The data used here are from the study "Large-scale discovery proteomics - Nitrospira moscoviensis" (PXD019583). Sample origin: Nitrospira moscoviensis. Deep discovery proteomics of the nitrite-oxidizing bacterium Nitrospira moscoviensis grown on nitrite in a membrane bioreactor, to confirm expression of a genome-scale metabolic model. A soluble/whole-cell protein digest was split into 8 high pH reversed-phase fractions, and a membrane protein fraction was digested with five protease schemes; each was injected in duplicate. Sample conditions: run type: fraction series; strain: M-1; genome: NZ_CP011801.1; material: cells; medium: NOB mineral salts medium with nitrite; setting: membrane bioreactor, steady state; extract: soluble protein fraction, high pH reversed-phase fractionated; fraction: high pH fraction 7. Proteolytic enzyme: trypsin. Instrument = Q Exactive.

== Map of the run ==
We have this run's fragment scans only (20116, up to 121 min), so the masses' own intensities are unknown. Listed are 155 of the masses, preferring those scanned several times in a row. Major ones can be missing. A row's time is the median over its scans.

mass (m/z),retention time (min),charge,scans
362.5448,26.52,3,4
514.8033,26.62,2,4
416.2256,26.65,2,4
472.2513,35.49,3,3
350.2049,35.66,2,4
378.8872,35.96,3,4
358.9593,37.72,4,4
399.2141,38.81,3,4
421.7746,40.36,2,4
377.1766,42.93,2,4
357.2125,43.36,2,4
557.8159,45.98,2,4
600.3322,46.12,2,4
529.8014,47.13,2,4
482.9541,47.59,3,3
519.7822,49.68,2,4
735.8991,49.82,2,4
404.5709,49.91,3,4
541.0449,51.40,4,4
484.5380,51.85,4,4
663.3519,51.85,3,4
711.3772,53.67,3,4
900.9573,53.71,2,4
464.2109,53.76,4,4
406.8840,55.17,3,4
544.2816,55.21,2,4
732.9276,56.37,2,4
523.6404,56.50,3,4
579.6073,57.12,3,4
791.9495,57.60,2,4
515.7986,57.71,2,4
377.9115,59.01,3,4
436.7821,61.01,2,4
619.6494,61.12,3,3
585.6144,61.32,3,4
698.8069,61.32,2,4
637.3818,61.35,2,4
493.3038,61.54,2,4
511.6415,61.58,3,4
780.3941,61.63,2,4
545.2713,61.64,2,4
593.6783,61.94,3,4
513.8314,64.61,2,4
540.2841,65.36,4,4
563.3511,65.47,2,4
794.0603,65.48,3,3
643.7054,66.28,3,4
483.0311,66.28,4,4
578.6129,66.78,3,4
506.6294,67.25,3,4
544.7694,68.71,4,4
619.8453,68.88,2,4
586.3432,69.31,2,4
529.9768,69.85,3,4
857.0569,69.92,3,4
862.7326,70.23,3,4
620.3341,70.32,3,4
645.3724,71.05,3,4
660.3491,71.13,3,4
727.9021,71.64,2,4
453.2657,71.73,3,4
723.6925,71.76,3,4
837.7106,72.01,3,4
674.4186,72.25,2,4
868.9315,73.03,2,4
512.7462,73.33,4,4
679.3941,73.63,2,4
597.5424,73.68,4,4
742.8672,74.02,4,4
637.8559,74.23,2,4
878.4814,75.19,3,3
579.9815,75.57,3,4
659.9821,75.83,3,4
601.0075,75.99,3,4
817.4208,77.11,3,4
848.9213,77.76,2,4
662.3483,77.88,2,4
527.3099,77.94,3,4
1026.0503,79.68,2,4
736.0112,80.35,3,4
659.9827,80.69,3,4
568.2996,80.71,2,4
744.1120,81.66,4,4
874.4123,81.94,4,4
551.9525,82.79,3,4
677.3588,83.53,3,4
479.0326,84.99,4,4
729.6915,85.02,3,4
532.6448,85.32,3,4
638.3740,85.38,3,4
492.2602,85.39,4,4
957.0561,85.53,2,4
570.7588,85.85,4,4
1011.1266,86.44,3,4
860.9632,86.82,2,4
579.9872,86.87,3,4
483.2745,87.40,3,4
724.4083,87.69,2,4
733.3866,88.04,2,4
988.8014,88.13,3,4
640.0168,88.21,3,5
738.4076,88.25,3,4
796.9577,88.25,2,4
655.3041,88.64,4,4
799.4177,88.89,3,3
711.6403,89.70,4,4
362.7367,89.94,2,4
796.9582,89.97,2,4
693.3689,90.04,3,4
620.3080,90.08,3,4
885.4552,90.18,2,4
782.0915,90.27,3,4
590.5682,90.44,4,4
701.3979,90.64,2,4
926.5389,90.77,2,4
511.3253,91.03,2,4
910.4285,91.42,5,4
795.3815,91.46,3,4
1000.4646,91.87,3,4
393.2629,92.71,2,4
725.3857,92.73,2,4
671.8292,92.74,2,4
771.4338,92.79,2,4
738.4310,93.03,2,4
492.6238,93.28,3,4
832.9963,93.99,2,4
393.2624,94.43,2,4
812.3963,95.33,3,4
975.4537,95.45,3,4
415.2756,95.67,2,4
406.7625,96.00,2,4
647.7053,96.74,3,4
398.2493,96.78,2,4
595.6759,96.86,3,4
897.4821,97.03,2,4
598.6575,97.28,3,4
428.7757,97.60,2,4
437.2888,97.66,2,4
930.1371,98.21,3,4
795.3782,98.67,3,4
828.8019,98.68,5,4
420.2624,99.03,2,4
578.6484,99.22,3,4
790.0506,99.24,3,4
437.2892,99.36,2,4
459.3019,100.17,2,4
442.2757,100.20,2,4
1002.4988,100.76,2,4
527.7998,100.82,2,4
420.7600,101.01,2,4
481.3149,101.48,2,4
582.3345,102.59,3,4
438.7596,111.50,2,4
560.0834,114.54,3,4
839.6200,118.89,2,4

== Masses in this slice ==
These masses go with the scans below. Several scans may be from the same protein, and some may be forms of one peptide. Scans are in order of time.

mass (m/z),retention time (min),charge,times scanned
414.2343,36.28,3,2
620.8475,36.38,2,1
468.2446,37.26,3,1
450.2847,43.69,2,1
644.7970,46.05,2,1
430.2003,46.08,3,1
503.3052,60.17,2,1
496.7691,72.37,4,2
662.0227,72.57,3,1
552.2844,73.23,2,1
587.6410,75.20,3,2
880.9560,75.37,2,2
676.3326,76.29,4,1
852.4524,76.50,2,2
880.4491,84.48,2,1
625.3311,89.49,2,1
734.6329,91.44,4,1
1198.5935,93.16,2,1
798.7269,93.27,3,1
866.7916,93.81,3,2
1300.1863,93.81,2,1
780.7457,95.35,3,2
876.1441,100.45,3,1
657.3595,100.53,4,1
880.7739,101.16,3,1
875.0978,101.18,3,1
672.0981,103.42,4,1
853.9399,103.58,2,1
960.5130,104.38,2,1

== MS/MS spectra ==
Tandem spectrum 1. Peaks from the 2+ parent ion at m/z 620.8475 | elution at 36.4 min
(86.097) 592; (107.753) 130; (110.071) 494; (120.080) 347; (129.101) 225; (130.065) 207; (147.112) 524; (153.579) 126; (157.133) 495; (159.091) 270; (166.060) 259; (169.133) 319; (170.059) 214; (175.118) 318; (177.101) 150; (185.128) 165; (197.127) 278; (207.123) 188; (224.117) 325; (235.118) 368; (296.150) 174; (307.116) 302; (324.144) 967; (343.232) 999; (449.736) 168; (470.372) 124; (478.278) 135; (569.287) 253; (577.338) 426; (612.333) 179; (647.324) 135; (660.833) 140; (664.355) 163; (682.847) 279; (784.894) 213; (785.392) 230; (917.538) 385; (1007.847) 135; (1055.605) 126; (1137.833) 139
Explained peaks: 86.097: imm(L/I); 110.071: imm(H); 129.101: y1-H2O; 147.112: y1; 159.091: imm(W); 169.133: PV-CO internal; 197.127: PV internal; 207.123: PH-CO internal; 235.118: PH internal; 296.150: a2; 324.144: b2; 343.232: y3; 449.736: b7^2+; 478.278: HNLL internal; 577.338: y5; 612.333: precursor-NH3^2+; 647.324: b5-NH3; 664.355: b5
Plausible peptides:
1. WHNLLPHPVK	0.90
Source protein: EfeO-type cupredoxin-like domain-containing protein (NITMOv2_4044, A0A0K2GHJ8)

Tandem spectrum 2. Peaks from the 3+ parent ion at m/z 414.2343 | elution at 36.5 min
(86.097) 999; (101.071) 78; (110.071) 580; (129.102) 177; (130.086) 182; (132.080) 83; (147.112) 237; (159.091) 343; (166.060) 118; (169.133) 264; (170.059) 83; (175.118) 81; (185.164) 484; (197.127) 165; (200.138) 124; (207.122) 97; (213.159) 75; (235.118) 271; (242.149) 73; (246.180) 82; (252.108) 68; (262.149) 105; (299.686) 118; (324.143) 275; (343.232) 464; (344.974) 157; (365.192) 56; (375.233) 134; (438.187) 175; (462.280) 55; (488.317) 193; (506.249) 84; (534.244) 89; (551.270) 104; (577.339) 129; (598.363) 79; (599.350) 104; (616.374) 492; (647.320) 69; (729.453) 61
Same neutral mass as scan 1, in a different charge state and at about the same time. The peaks in common include scan 1's b2, y1, y3 and y5.
Explained peaks: 86.097: imm(L/I); 110.071: imm(H); 129.102: y1-H2O; 130.086: y1-NH3; 147.112: y1; 159.091: imm(W); 169.133: PV-CO internal; 197.127: PV internal; 207.122: PH-CO internal; 235.118: PH internal; 246.180: y2; 252.108: HN internal; 324.143: b2; 343.232: y3; 365.192: HNL internal; 438.187: b3; 462.280: y4-H2O; 534.244: b4-NH3; 551.270: b4; 577.339: y5
Plausible peptides:
1. WHNLLPHPVK	0.99
Source protein: EfeO-type cupredoxin-like domain-containing protein (NITMOv2_4044, A0A0K2GHJ8)

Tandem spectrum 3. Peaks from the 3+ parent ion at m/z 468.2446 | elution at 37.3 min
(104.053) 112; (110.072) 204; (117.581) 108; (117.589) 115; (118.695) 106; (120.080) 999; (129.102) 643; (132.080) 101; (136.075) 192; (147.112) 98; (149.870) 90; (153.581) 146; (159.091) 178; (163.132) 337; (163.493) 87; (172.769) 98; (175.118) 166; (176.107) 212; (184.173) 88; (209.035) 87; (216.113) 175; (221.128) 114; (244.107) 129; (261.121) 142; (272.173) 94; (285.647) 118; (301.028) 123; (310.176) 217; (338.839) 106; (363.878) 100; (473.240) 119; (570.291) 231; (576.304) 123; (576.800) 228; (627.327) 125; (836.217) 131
Explained peaks: 104.053: imm(M); 129.102: b2^2+; 159.091: imm(W); 175.118: y1
Plausible peptides:
1. KKIADGPNSMWR	0.50
Source protein: Threonine synthase (thrC, A0A0K2GD70), if the peptide is right

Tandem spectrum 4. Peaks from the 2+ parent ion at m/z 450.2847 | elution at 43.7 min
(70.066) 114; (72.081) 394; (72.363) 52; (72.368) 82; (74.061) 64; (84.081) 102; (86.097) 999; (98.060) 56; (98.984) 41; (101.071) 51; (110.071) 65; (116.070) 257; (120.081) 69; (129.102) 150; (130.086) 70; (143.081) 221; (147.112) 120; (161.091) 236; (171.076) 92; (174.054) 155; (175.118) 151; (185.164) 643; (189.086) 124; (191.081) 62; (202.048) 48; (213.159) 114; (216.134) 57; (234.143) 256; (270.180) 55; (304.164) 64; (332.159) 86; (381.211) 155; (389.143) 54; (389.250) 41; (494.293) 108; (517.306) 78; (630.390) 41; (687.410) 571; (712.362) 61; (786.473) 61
Explained peaks: 72.081: imm(V); 74.061: imm(T); 86.097: imm(L/I); 101.071: imm(Q); 175.118: y1; 185.164: a2; 213.159: b2; 270.180: b3; 389.250: y3; 494.293: b5-NH3; 517.306: y4; 630.390: y5; 687.410: y6; 786.473: y7
Plausible peptides:
1. LVGLQTLR	0.99
Source protein: RDD domain-containing protein (NITMOv2_0867, A0A0K2G9M6)

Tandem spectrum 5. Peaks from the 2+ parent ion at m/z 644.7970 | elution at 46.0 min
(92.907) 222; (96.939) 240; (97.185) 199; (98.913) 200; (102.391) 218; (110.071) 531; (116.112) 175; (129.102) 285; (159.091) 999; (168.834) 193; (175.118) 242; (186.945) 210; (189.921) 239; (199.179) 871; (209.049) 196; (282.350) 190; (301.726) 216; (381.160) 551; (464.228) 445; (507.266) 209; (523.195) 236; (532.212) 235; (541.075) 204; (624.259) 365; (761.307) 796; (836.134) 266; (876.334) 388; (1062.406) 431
Explained peaks: 110.071: imm(H); 159.091: imm(W); 175.118: y1; 199.179: a2; 381.160: y6^2+; 464.228: y4; 523.195: y8-NH3^2+; 624.259: y5; 761.307: y6; 876.334: y7; 1062.406: y8
Plausible peptides:
1. LLWDHC[+57.0215]GMTR	0.99
Source protein: succinate dehydrogenase (sdhA, A0A0K2GJI6)

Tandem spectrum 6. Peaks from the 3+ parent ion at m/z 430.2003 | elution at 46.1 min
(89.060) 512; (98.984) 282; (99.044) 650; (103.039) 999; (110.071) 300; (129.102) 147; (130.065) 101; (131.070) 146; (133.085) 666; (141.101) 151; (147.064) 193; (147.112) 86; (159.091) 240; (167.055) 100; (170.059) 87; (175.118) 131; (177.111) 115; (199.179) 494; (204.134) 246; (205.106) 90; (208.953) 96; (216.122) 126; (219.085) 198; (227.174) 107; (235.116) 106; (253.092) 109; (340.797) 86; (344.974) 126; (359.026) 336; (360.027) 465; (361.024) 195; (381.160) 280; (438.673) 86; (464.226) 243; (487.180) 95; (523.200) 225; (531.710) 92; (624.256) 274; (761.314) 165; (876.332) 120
The same neutral mass as scan 5, in a different charge state and at about the same time. Recurring here: that scan's y1, y4, y5, y6, y6^2+ and y7.
Explained peaks: 110.071: imm(H); 159.091: imm(W); 175.118: y1; 199.179: a2; 227.174: b2; 381.160: y6^2+; 438.673: y7^2+; 464.226: y4; 523.200: y8-NH3^2+; 531.710: y8^2+; 624.256: y5; 761.314: y6; 876.332: y7
Plausible peptides:
1. LLWDHC[+57.0215]GMTR	0.99
Source protein: succinate dehydrogenase (sdhA, A0A0K2GJI6)

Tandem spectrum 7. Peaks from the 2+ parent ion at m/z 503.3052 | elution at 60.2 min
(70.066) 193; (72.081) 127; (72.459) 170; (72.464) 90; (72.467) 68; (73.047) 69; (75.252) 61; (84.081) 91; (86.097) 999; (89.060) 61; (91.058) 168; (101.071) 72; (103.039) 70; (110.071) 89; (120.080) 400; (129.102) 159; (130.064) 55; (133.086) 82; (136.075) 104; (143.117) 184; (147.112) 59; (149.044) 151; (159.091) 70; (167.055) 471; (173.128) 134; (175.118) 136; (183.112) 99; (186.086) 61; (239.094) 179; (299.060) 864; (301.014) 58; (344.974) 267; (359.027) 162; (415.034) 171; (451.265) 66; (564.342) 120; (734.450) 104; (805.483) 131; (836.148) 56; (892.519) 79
Explained peaks: 86.097: imm(L/I); 136.075: imm(Y); 173.128: a2; 175.118: y1; 183.112: b2-H2O; 451.265: y3; 564.342: y4; 734.450: y6; 805.483: y7; 892.519: y8
Plausible peptides:
1. LSAGILLYR	0.99
Source protein: Phosphohydrolase (NITMOv2_2011, A0A0K2GBV8)

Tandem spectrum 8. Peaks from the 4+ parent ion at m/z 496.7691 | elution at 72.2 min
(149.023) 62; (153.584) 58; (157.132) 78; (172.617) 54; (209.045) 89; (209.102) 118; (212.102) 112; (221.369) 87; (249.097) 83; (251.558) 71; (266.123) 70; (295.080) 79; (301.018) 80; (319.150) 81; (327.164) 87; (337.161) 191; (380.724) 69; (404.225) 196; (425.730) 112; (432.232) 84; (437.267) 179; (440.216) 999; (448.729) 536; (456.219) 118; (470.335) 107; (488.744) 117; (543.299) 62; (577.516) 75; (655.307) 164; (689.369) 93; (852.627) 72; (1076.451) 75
Explained peaks: 425.730: y16^4+; 432.232: b3; 456.219: y5; 543.299: b4-NH3; 655.307: y7; 689.369: b5
Plausible peptides:
1. RQFKEVIDSLLAQHAGTA	0.60
Source protein: Thioredoxin (trxA, A0A0K2GBA9), if the peptide is right

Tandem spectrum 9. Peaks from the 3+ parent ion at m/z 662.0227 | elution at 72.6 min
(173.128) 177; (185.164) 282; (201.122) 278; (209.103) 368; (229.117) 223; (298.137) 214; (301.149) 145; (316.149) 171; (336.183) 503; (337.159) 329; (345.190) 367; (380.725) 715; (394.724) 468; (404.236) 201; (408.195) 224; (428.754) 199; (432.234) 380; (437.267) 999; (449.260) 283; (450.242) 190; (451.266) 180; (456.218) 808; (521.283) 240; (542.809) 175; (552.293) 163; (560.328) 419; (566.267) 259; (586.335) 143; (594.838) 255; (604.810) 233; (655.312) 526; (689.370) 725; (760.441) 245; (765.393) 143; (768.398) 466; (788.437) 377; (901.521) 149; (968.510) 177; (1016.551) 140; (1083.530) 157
Explained peaks: 173.128: SL-CO internal; 201.122: SL internal; 209.103: HA internal; 229.117: EV internal; 298.137: IDS-H2O internal; 301.149: y4-H2O; 316.149: IDS internal; 336.183: b5-H2O^2+; 337.159: AQH internal; 345.190: b5^2+; 394.724: b6^2+; 404.236: a3; 408.195: AQHA internal; 432.234: b3; 450.242: LAQH internal; 451.266: b7^2+; 456.218: y5; 552.293: b9^2+; 560.328: b4; 566.267: y6-H2O; 655.312: y7; 689.370: b5; 760.441: a6; 768.398: y8; 788.437: b6; 901.521: b7; 968.510: y10; 1016.551: b8; 1083.530: y11
Plausible peptides:
1. RQFKEVIDSLLAQHAGTA	0.99
Source protein: Thioredoxin (trxA, A0A0K2GBA9)

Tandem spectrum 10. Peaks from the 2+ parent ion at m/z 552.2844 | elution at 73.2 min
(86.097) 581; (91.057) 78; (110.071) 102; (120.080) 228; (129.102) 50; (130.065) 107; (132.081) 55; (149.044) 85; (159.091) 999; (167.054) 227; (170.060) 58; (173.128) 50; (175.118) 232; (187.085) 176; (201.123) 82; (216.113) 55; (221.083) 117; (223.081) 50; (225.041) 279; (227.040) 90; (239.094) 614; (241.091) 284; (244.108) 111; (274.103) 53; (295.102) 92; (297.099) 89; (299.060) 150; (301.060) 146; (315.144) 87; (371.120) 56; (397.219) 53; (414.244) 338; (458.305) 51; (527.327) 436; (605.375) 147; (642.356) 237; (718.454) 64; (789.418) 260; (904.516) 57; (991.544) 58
Explained peaks: 86.097: imm(L/I); 120.080: imm(F); 159.091: imm(W); 175.118: y1; 216.113: GW-CO internal; 244.108: GW internal; 315.144: b3; 397.219: y4-NH3; 414.244: y4; 527.327: y5; 642.356: y6; 789.418: y7
Plausible peptides:
1. AGWFDLPAAR	0.99
Source protein: Phosphohydrolase (NITMOv2_2011, A0A0K2GBV8)
Probable second peptide in the scan: LSDALFVLAR [z=2] - 201.123: b2; 458.305: y4; 605.375: y5; 718.454: y6; 904.516: y8

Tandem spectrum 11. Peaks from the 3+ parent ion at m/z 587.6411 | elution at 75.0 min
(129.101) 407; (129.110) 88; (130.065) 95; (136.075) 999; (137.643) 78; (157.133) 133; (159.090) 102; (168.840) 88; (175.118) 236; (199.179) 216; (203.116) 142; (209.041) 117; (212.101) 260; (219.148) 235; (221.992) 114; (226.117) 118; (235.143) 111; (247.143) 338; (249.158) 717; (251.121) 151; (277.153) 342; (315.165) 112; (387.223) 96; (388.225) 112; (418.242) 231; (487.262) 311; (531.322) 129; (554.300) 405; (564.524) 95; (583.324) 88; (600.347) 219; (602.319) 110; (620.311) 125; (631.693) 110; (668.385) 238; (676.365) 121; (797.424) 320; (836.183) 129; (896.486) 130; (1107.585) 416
Explained peaks: 136.075: imm(Y); 175.118: y1; 212.101: PN internal; 219.148: VF-CO internal; 247.143: VF internal; 249.158: a2; 277.153: b2; 418.242: y4; 531.322: y5; 554.300: y10^2+; 668.385: y6; 797.424: y7; 896.486: y8; 1107.585: y10
Plausible peptides:
1. YLVFMPNVEHIGVSR	0.99
Source protein: Ribonuclease G (rng, A0A0K2G8M1)

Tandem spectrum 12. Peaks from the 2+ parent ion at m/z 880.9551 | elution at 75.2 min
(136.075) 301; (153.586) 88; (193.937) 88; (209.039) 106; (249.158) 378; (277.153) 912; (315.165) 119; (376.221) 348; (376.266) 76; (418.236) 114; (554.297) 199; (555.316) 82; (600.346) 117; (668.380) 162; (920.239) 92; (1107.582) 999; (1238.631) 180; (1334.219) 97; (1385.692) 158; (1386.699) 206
The same neutral mass as scan 11, at another charge and at about the same time. Shared peaks include scan 11's b2, y4, y6, y10 and y10^2+.
Explained peaks: 136.075: imm(Y); 249.158: a2; 277.153: b2; 376.221: b3; 418.236: y4; 554.297: y10^2+; 668.380: y6; 1107.582: y10; 1238.631: y11; 1385.692: y12; 1386.699: y12 M+1
Plausible peptides:
1. YLVFMPNVEHIGVSR	0.90
Source protein: Ribonuclease G (rng, A0A0K2G8M1)

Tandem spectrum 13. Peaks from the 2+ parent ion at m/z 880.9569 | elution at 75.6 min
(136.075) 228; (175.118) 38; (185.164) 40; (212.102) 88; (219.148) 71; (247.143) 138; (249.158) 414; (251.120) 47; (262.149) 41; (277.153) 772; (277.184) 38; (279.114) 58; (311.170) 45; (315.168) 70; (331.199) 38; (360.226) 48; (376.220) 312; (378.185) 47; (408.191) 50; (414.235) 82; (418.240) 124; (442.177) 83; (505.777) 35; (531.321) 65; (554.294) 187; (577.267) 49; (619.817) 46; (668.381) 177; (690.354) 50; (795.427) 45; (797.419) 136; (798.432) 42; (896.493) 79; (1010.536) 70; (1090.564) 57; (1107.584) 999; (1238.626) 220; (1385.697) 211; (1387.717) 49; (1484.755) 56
The same neutral mass as scan 11, at another charge. The peaks in common include that scan's y1, y4, y5, y6, y7, y8, y10 and y10^2+.
Explained peaks: 136.075: imm(Y); 175.118: y1; 212.102: PN internal; 219.148: VF-CO internal; 247.143: VF internal; 249.158: a2; 251.120: FM-CO internal; 262.149: y2; 277.153: b2; 279.114: FM internal; 311.170: PNV internal; 360.226: LVF internal; 376.220: b3; 378.185: VFM internal; 418.240: y4; 505.777: y9^2+; 531.321: y5; 554.294: y10^2+; 577.267: PNVEH internal; 619.817: y11^2+; 668.381: y6; 690.354: PNVEHI internal; 797.419: y7; 896.493: y8; 1010.536: y9; 1090.564: y10-NH3; 1107.584: y10; 1238.626: y11; 1385.697: y12; 1484.755: y13
Plausible peptides:
1. YLVFMPNVEHIGVSR	0.99
Source protein: Ribonuclease G (rng, A0A0K2G8M1)

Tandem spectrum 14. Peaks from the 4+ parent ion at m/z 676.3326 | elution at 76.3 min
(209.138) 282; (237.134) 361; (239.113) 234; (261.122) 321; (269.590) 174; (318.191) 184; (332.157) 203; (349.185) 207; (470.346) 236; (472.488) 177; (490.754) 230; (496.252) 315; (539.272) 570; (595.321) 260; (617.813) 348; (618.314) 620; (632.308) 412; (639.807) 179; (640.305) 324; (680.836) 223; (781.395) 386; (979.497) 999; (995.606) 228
Explained peaks: 209.138: a2; 237.134: b2; 261.122: PY internal; 318.191: b3-H2O; 332.157: y3-NH3; 349.185: y3; 496.252: y4; 539.272: b11^2+; 595.321: y5; 632.308: b12^2+; 680.836: b13^2+; 781.395: y6; 979.497: y8
Plausible peptides:
1. HVVKPDAGGTDWPYAQPTWVFSSR selected as M+1	0.90
Source protein: Bifunctional deaminase-reductase domain protein (NITMOv2_0929, A0A0K2G8S9)

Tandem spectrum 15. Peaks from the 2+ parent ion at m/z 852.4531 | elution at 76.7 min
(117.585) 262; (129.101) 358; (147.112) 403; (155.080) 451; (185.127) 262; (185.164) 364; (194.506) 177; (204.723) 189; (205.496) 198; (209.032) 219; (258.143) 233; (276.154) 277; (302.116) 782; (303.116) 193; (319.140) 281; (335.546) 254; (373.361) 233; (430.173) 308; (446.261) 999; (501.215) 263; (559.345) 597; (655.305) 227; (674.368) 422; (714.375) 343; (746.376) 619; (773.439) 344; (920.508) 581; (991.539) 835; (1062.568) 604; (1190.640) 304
Explained peaks: 129.101: y1-H2O; 147.112: y1; 155.080: PG internal; 185.164: a2; 258.143: y2-H2O; 276.154: y2; 302.116: PGM[+15.9949] internal; 430.173: PGM[+15.9949]Q internal; 446.261: y4; 559.345: y5; 674.368: y6; 714.375: y14-CH4SO^2+; 746.376: y14^2+; 773.439: y7; 920.508: y8; 991.539: y9; 1062.568: y10; 1190.640: y11
Plausible peptides:
1. VLPGM[+15.9949]QAAFVDIGLEK	0.98
Source protein: Ribonuclease G (rng, A0A0K2G8M1)

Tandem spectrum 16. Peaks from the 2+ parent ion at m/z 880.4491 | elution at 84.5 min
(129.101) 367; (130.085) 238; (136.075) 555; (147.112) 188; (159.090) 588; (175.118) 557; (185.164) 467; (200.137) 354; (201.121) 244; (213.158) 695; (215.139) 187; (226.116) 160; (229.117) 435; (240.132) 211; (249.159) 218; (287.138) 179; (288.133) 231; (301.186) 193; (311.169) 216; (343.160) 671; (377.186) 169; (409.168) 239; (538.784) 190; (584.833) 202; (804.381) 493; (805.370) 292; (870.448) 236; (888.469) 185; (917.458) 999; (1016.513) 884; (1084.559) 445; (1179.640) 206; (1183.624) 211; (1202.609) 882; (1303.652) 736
Explained peaks: 159.090: imm(W); 175.118: y1; 185.164: VI-CO internal; 201.121: a2; 213.158: VI internal; 215.139: LT internal; 229.117: b2; 288.133: TW internal; 343.160: b3; 804.381: y6; 917.458: y7; 1016.513: y8; 1202.609: y9; 1303.652: y10
Plausible peptides:
1. LDNLTWVINC[+57.0215]NLQR selected as M+1	0.99
Source protein: Pyruvate dehydrogenase E1 component (pdhA, A0A0K2GIK6)

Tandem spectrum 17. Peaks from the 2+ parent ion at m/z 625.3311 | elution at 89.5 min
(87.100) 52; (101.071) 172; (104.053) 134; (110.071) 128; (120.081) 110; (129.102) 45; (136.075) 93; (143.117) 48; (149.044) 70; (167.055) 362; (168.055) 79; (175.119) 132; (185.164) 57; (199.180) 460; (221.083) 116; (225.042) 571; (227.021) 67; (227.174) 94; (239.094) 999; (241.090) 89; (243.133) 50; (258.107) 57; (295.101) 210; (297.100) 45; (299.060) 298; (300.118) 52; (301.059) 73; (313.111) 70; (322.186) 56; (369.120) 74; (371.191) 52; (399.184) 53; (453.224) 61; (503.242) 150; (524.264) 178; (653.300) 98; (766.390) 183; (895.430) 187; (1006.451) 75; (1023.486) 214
Explained peaks: 101.071: imm(Q); 104.053: imm(M); 120.081: imm(F); 175.119: y1; 199.180: a2; 227.174: b2; 322.186: y2; 371.191: IQE internal; 453.224: y3; 503.242: y8-H2O^2+; 524.264: y4; 653.300: y5; 766.390: y6; 895.430: y7; 1006.451: y8-NH3; 1023.486: y8
Plausible peptides:
1. IIQELEAMFR	0.99
Source protein: Pyruvate dehydrogenase E1 component (pdhA, A0A0K2GIK6)

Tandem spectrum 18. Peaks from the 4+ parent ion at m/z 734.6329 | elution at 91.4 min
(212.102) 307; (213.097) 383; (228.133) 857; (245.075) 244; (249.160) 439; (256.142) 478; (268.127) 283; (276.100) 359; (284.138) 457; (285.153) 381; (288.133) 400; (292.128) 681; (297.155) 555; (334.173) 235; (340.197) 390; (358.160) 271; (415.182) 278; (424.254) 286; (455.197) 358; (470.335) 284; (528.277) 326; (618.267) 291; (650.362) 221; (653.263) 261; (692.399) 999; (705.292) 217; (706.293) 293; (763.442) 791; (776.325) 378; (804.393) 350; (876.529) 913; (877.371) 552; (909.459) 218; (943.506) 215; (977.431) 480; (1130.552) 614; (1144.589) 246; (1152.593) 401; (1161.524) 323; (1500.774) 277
Explained peaks: 228.133: b2; 268.127: b3-NH3; 285.153: b3; 292.128: GAY internal; 334.173: YLG internal; 358.160: LDE internal; 415.182: GLDE internal; 692.399: y6; 943.506: y8; 1152.593: y20^2+; 1500.774: y13
Plausible peptides:
1. NLGAYLGLDELYIKNDTVNHPTLSFK	0.60
Source protein: Threonine synthase (thrC, A0A0K2GD70), if the peptide is right
Probable second peptide in the scan: M[+15.9949]QYDVMIPGGKPVGGLIPWTASYNQGH [z=4] - 213.097: y2; 276.100: b2; 455.197: y4; 705.292: y6; 776.325: y7; 877.371: y8

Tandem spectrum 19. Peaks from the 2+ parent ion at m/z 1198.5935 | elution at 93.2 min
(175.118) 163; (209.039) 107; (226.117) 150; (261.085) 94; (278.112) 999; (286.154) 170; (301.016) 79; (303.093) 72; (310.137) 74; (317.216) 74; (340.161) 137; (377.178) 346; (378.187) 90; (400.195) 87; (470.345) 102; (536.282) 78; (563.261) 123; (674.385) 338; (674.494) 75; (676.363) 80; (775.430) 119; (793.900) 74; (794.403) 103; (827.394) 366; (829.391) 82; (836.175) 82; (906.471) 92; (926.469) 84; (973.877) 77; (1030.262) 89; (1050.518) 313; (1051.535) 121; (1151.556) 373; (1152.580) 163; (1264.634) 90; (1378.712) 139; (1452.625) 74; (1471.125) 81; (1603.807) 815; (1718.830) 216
Explained peaks: 175.118: y1; 226.117: PQ internal; 261.085: b2-NH3; 278.112: b2; 286.154: VW internal; 340.161: PQN internal; 377.178: b3; 400.195: NVW internal; 563.261: b4; 674.385: y6; 775.430: y7; 793.900: y15-NH3^2+; 794.403: y15-NH3^2+ M+1; 906.471: y8; 1050.518: y10; 1151.556: y11; 1264.634: y12; 1378.712: y13; 1603.807: y15; 1718.830: y16
Plausible peptides:
1. YNVWLDPQNLTGSMTPTSTIR selected as M+2	0.99
Source protein: EfeO-type cupredoxin-like domain-containing protein (NITMOv2_4044, A0A0K2GHJ8)

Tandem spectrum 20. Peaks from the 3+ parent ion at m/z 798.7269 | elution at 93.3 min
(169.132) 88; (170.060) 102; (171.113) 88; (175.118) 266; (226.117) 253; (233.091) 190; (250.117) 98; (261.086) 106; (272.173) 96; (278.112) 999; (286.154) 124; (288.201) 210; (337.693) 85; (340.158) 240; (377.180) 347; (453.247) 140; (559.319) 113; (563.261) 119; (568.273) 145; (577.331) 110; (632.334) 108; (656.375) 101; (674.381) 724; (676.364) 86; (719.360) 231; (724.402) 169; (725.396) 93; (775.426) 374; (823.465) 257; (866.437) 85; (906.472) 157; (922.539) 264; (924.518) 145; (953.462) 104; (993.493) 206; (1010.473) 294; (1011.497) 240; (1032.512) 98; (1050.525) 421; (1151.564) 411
Explained peaks: 175.118: y1; 226.117: PQ internal; 250.117: a2; 261.086: b2-NH3; 278.112: b2; 286.154: VW internal; 288.201: y2; 337.693: y6^2+; 340.158: PQN internal; 377.180: b3; 453.247: PQNL internal; 559.319: y5-H2O; 563.261: b4; 577.331: y5; 656.375: y6-H2O; 674.381: y6; 775.426: y7; 906.472: y8; 993.493: y9; 1032.512: y10-H2O; 1050.525: y10; 1151.564: y11
Plausible peptides:
1. YNVWLDPQNLTGSMTPTSTIR	0.99
Source protein: EfeO-type cupredoxin-like domain-containing protein (NITMOv2_4044, A0A0K2GHJ8)

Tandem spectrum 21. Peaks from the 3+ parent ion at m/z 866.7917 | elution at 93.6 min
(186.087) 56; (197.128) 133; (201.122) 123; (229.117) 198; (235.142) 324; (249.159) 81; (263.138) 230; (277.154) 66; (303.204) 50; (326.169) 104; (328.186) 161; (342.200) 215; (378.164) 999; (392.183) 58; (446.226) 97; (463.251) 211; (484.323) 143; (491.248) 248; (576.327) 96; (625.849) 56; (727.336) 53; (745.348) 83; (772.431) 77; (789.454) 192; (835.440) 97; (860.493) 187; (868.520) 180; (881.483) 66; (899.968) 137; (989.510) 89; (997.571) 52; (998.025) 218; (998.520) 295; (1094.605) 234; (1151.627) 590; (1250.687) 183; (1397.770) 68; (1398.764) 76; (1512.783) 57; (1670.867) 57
Explained peaks: 197.128: PV internal; 201.122: DL-CO internal; 229.117: DL internal; 235.142: a2; 263.138: b2; 326.169: PVE internal; 328.186: VDL internal; 342.200: DLL internal; 378.164: b3; 463.251: a4; 484.323: y4; 491.248: b4; 576.327: y11^2+; 625.849: y12^2+; 772.431: y7-NH3; 789.454: y7; 835.440: y16^2+; 860.493: y8; 899.968: y17^2+; 989.510: y19-NH3^2+; 997.571: y9; 998.025: y19^2+; 998.520: y19^2+ M+1; 1094.605: y10; 1151.627: y11; 1250.687: y12; 1397.770: y13; 1398.764: y13 M+1
Plausible peptides:
1. YVDLLPVEGTNFVGPHAGFTPLVR	0.99
Source protein: Threonine synthase (thrC, A0A0K2GD70)

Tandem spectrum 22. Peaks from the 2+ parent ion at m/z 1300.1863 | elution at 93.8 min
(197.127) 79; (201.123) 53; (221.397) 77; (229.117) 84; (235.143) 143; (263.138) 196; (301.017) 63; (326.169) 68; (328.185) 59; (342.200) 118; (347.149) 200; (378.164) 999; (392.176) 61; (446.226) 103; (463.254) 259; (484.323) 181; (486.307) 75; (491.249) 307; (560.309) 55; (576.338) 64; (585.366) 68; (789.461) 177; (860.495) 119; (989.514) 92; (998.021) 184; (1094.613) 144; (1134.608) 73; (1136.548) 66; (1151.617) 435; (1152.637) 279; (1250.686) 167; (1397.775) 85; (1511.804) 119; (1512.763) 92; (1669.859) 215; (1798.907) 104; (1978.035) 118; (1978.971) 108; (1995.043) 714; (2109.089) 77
Explained peaks: 197.127: PV internal; 201.123: DL-CO internal; 229.117: DL internal; 235.143: a2; 263.138: b2; 326.169: PVE internal; 328.185: VDL internal; 342.200: DLL internal; 378.164: b3; 463.254: a4; 484.323: y4; 491.249: b4; 585.366: y5; 789.461: y7; 860.495: y8; 989.514: y19-NH3^2+; 998.021: y19^2+; 1094.613: y10; 1134.608: y11-NH3; 1151.617: y11; 1250.686: y12; 1397.775: y13; 1511.804: y14; 1669.859: y16; 1798.907: y17; 1978.035: y19-NH3; 1995.043: y19
Plausible peptides:
1. YVDLLPVEGTNFVGPHAGFTPLVR selected as M+1	0.99
Source protein: Threonine synthase (thrC, A0A0K2GD70)

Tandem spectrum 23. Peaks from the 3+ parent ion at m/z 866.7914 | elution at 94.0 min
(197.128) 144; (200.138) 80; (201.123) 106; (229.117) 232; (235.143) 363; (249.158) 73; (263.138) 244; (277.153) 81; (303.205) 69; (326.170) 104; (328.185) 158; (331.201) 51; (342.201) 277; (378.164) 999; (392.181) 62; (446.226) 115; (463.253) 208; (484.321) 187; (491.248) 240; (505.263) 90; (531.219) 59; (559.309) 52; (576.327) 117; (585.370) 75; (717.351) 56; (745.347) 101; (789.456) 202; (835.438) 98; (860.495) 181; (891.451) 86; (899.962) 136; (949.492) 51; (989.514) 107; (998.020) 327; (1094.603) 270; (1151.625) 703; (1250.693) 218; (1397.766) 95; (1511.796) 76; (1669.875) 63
Same precursor as scan 21 and at about the same time. The peaks in common include scan 21's y8, y10, y11, y12, y13, y16^2+, y17^2+ and y19^2+.
Explained peaks: 197.128: PV internal; 201.123: DL-CO internal; 229.117: DL internal; 235.143: a2; 263.138: b2; 326.170: PVE internal; 328.185: VDL internal; 342.201: DLL internal; 378.164: b3; 463.253: a4; 484.321: y4; 491.248: b4; 585.370: y5; 789.456: y7; 835.438: y16^2+; 860.495: y8; 891.451: y17-NH3^2+; 899.962: y17^2+; 949.492: y18^2+; 989.514: y19-NH3^2+; 998.020: y19^2+; 1094.603: y10; 1151.625: y11; 1250.693: y12; 1397.766: y13; 1511.796: y14; 1669.875: y16
Plausible peptides:
1. YVDLLPVEGTNFVGPHAGFTPLVR	0.99
Source protein: Threonine synthase (thrC, A0A0K2GD70)

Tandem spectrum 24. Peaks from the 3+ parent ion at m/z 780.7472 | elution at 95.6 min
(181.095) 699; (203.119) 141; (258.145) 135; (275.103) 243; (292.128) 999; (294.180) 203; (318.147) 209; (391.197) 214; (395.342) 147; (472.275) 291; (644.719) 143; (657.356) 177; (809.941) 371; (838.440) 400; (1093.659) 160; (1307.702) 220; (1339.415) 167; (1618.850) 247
Explained peaks: 258.145: y2-H2O; 275.103: b2-NH3; 292.128: b2; 318.147: VMS internal; 391.197: b3; 472.275: y4; 657.356: y6; 809.941: y14^2+; 1307.702: y11
Plausible peptides:
1. YQVMSIPTILFFKN[+0.9840]GQPVEK	0.90
Source protein: Thioredoxin (trxA, A0A0K2GBA9)

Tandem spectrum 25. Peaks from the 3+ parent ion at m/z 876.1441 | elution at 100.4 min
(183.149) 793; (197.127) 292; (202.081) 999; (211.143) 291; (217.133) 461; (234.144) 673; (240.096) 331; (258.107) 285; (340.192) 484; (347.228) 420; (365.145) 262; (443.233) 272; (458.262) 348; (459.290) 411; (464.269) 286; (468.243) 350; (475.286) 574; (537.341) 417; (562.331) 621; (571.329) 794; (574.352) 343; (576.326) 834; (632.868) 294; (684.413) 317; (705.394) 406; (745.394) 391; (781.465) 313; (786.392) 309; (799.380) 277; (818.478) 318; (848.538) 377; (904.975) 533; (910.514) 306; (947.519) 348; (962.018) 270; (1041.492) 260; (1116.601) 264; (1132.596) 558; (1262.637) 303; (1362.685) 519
Explained peaks: 183.149: PI-CO internal; 211.143: PI internal; 234.144: y2; 240.096: EQ-H2O internal; 258.107: EQ internal; 347.228: y3; 443.233: b4; 458.262: y4-NH3; 468.243: PIEQ internal; 475.286: y4; 571.329: b5; 574.352: y5; 576.326: b10^2+; 632.868: b11^2+; 705.394: y6; 781.465: b7; 818.478: y7; 904.975: b16^2+; 910.514: b8; 947.519: y8; 1132.596: y10; 1362.685: y12
Plausible peptides:
1. RQSAKPIEQLLTEGQELMVQISK	0.99
Source protein: Ribonuclease G (rng, A0A0K2G8M1)

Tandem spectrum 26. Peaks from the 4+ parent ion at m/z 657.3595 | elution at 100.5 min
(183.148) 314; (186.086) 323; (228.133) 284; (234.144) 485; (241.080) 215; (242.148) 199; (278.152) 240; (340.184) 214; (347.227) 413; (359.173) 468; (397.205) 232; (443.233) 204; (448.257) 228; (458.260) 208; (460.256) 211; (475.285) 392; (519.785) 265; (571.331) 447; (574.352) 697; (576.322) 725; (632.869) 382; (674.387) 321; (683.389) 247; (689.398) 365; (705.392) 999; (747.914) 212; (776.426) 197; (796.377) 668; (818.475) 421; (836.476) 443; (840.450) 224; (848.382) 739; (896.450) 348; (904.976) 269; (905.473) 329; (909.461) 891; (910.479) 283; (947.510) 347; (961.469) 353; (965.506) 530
Same neutral mass as scan 25, in a different charge state and at about the same time. The peaks in common include that scan's b16^2+, y2, y3, y4, y5, y6, y7 and y8.
Explained peaks: 186.086: GQ internal; 228.133: VQ internal; 234.144: y2; 242.148: QL internal; 340.184: PIE internal; 347.227: y3; 359.173: MVQ internal; 443.233: b4; 458.260: y4-NH3; 475.285: y4; 519.785: b9^2+; 571.331: b5; 574.352: y5; 576.322: b10^2+; 632.869: b11^2+; 674.387: b12-H2O^2+; 683.389: b12^2+; 705.392: y6; 747.914: b13^2+; 776.426: b14^2+; 818.475: y7; 840.450: b15^2+; 896.450: b16-NH3^2+; 904.976: b16^2+; 905.473: b16^2+ M+1; 947.510: y8
Plausible peptides:
1. RQSAKPIEQLLTEGQELMVQISK	0.99
Source protein: Ribonuclease G (rng, A0A0K2G8M1)
Probable second peptide in the scan: KPEPESAGLVEFLQAVMK [z=3] - 278.152: y2; 448.257: y4; 689.398: y6; 796.377: b8; 909.461: b9; 965.506: y8

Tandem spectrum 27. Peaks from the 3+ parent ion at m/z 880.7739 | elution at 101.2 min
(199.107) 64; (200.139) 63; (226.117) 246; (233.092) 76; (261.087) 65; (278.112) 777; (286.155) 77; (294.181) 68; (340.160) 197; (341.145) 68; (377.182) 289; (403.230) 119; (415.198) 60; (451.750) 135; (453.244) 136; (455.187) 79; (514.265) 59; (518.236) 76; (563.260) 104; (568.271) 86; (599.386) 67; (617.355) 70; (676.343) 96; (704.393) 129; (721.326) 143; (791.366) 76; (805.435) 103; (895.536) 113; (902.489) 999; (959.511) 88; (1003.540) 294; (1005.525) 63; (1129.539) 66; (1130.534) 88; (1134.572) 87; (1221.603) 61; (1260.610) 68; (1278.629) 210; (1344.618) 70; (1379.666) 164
Explained peaks: 199.107: TP internal; 233.092: MT internal; 261.087: b2-NH3; 278.112: b2; 286.155: VW internal; 377.182: b3; 403.230: y3; 415.198: WLD internal; 451.750: y8^2+; 514.265: VWLD internal; 563.260: b4; 617.355: y5; 676.343: b5; 704.393: y6; 791.366: b6; 805.435: y7; 902.489: y8; 1003.540: y9; 1134.572: y10; 1221.603: y11; 1260.610: y12-H2O; 1278.629: y12; 1379.666: y13
Plausible peptides:
1. YNVWLDP[+15.9949]QNLTGSMTPTSTIRID selected as M+2	0.85
Source protein: EfeO-type cupredoxin-like domain-containing protein (NITMOv2_4044, A0A0K2GHJ8)

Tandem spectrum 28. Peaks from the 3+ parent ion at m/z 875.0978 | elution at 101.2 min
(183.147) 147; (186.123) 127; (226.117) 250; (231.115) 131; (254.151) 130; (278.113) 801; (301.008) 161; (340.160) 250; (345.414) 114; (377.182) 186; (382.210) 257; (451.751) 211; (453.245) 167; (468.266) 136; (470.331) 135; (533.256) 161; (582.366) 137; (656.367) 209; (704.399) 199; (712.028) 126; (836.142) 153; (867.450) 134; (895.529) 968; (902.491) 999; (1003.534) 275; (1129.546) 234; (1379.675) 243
Explained peaks: 226.117: PQ internal; 278.113: b2; 340.160: PQN internal; 377.182: b3; 451.751: y8^2+; 453.245: PQNL internal; 656.367: PTSTIR internal; 704.399: y6; 902.491: y8; 1003.534: y9; 1379.675: y13
Plausible peptides:
1. YNVWLDPQNLTGSMTPTSTIRID selected as M+1	0.90
Source protein: EfeO-type cupredoxin-like domain-containing protein (NITMOv2_4044, A0A0K2GHJ8)

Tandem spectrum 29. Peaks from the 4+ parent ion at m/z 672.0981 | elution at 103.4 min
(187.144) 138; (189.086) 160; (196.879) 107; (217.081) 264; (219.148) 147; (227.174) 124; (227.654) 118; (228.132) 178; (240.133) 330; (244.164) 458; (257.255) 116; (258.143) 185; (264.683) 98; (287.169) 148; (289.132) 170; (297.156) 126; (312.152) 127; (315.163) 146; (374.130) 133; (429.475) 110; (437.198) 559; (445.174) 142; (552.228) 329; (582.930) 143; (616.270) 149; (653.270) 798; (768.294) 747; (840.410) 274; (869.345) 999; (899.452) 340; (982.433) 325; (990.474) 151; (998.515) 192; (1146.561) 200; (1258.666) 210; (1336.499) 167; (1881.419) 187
Explained peaks: none
Plausible peptides: no confident match

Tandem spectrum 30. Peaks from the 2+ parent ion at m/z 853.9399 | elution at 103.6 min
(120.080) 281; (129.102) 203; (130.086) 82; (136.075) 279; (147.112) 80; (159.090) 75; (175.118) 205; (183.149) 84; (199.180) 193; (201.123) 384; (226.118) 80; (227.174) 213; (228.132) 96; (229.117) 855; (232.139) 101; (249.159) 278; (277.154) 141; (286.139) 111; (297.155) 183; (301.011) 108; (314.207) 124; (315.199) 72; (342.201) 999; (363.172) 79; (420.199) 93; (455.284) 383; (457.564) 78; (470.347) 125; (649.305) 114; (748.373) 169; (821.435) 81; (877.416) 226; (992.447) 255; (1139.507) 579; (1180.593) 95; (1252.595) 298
Explained peaks: 120.080: imm(F); 175.118: y1; 199.180: IL-CO internal; 201.123: a2; 227.174: IL internal; 228.132: VQ internal; 229.117: b2; 232.139: y2; 314.207: a3; 342.201: b3; 420.199: y4; 455.284: b4; 649.305: y6; 748.373: y7; 877.416: y8; 992.447: y9; 1139.507: y10; 1252.595: y11
Plausible peptides:
1. DILLIFDEVQTGMGR	0.99
Source protein: Acetylornithine aminotransferase (argD, A0A0K2G7C3)

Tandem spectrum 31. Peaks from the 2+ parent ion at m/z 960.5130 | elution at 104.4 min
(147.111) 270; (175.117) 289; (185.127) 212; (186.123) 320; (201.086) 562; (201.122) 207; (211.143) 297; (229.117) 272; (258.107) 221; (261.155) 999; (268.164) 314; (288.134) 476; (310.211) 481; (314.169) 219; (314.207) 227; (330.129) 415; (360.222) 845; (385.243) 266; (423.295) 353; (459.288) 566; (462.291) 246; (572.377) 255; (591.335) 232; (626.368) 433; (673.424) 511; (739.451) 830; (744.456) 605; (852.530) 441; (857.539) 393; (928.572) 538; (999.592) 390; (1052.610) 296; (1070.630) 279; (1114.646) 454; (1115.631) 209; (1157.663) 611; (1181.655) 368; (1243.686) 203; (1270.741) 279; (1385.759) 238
Explained peaks: 175.117: y1; 288.134: b3-H2O; 928.572: y8; 999.592: y9; 1052.610: y10-H2O; 1070.630: y10; 1157.663: y11; 1270.741: y12; 1385.759: y13
Plausible peptides:
1. GTFLDDLSAAQTVAQLLR selected as M+1	0.90
Source protein: tRNA uridine 5-carboxymethylaminomethyl modification enzyme MnmG (gidA, A0A0K2G6X5)

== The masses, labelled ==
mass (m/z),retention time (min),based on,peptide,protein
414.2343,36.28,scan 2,WHNLLPHPVK,EfeO-type cupredoxin-like domain-containing protein (A0A0K2GHJ8)
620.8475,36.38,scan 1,WHNLLPHPVK,EfeO-type cupredoxin-like domain-containing protein (A0A0K2GHJ8)
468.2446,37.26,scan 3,KKIADGPNSMWR (only a guess),"thrC, if the peptide is right"
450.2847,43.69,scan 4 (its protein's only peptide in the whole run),LVGLQTLR,RDD domain-containing protein (A0A0K2G9M6) (rests on one peptide)
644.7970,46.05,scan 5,LLWDHC[+57.0215]GMTR,sdhA
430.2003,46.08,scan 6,LLWDHC[+57.0215]GMTR,sdhA
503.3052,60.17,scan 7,LSAGILLYR,Phosphohydrolase (A0A0K2GBV8)
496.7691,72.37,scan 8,RQFKEVIDSLLAQHAGTA (uncertain),"trxA, if the peptide is right"
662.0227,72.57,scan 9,RQFKEVIDSLLAQHAGTA,trxA
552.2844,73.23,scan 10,AGWFDLPAAR,Phosphohydrolase (A0A0K2GBV8)
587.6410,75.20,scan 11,YLVFMPNVEHIGVSR,rng
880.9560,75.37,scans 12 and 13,YLVFMPNVEHIGVSR,rng
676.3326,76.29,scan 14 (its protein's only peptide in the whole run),HVVKPDAGGTDWPYAQPTWVFSSR selected as M+1,Bifunctional deaminase-reductase domain protein (A0A0K2G8S9) (rests on one peptide)
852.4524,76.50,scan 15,VLPGM[+15.9949]QAAFVDIGLEK,rng
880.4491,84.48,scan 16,LDNLTWVINC[+57.0215]NLQR selected as M+1,pdhA
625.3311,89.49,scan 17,IIQELEAMFR,pdhA
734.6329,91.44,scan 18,NLGAYLGLDELYIKNDTVNHPTLSFK (uncertain),"thrC, if the peptide is right"
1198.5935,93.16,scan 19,YNVWLDPQNLTGSMTPTSTIR selected as M+2,EfeO-type cupredoxin-like domain-containing protein (A0A0K2GHJ8)
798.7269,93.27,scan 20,YNVWLDPQNLTGSMTPTSTIR,EfeO-type cupredoxin-like domain-containing protein (A0A0K2GHJ8)
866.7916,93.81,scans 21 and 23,YVDLLPVEGTNFVGPHAGFTPLVR,thrC
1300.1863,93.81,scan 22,YVDLLPVEGTNFVGPHAGFTPLVR selected as M+1,thrC
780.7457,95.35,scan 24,YQVMSIPTILFFKN[+0.9840]GQPVEK,trxA
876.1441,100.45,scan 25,RQSAKPIEQLLTEGQELMVQISK,rng
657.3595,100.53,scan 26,RQSAKPIEQLLTEGQELMVQISK,rng
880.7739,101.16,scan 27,YNVWLDP[+15.9949]QNLTGSMTPTSTIRID selected as M+2,EfeO-type cupredoxin-like domain-containing protein (A0A0K2GHJ8)
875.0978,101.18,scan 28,YNVWLDPQNLTGSMTPTSTIRID selected as M+1,EfeO-type cupredoxin-like domain-containing protein (A0A0K2GHJ8)
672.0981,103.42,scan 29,unlabelled,-
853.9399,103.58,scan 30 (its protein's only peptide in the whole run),DILLIFDEVQTGMGR,argD (rests on one peptide)
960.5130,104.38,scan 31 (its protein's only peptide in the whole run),GTFLDDLSAAQTVAQLLR selected as M+1,gidA (rests on one peptide)

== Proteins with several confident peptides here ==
- Scans 1, 2, 19, 20, 27 and 28: 3 peptides of EfeO-type cupredoxin-like domain-containing protein (NITMOv2_4044, A0A0K2GHJ8). These scans cover residues 57-66 and 114-136 of its 136 residues.
- Scans 7 and 10: 2 peptides of Phosphohydrolase (NITMOv2_2011, A0A0K2GBV8). These scans cover residues 5-13 and 125-134 of its 159 residues.
- Scans 9 and 24: 2 peptides of Thioredoxin (trxA, A0A0K2GBA9). These scans cover residues 88-107 and 115-132 of its 132 residues. Scan 8 may belong here too.
- Scans 11, 12, 13, 15, 25 and 26: 3 peptides of Ribonuclease G (rng, A0A0K2G8M1). These scans cover residues 49-64, 100-122 and 142-156 of its 502 residues.
- Scans 16 and 17: 2 peptides of Pyruvate dehydrogenase E1 component (pdhA, A0A0K2GIK6). These scans cover residues 255-268 and 279-288 of its 893 residues.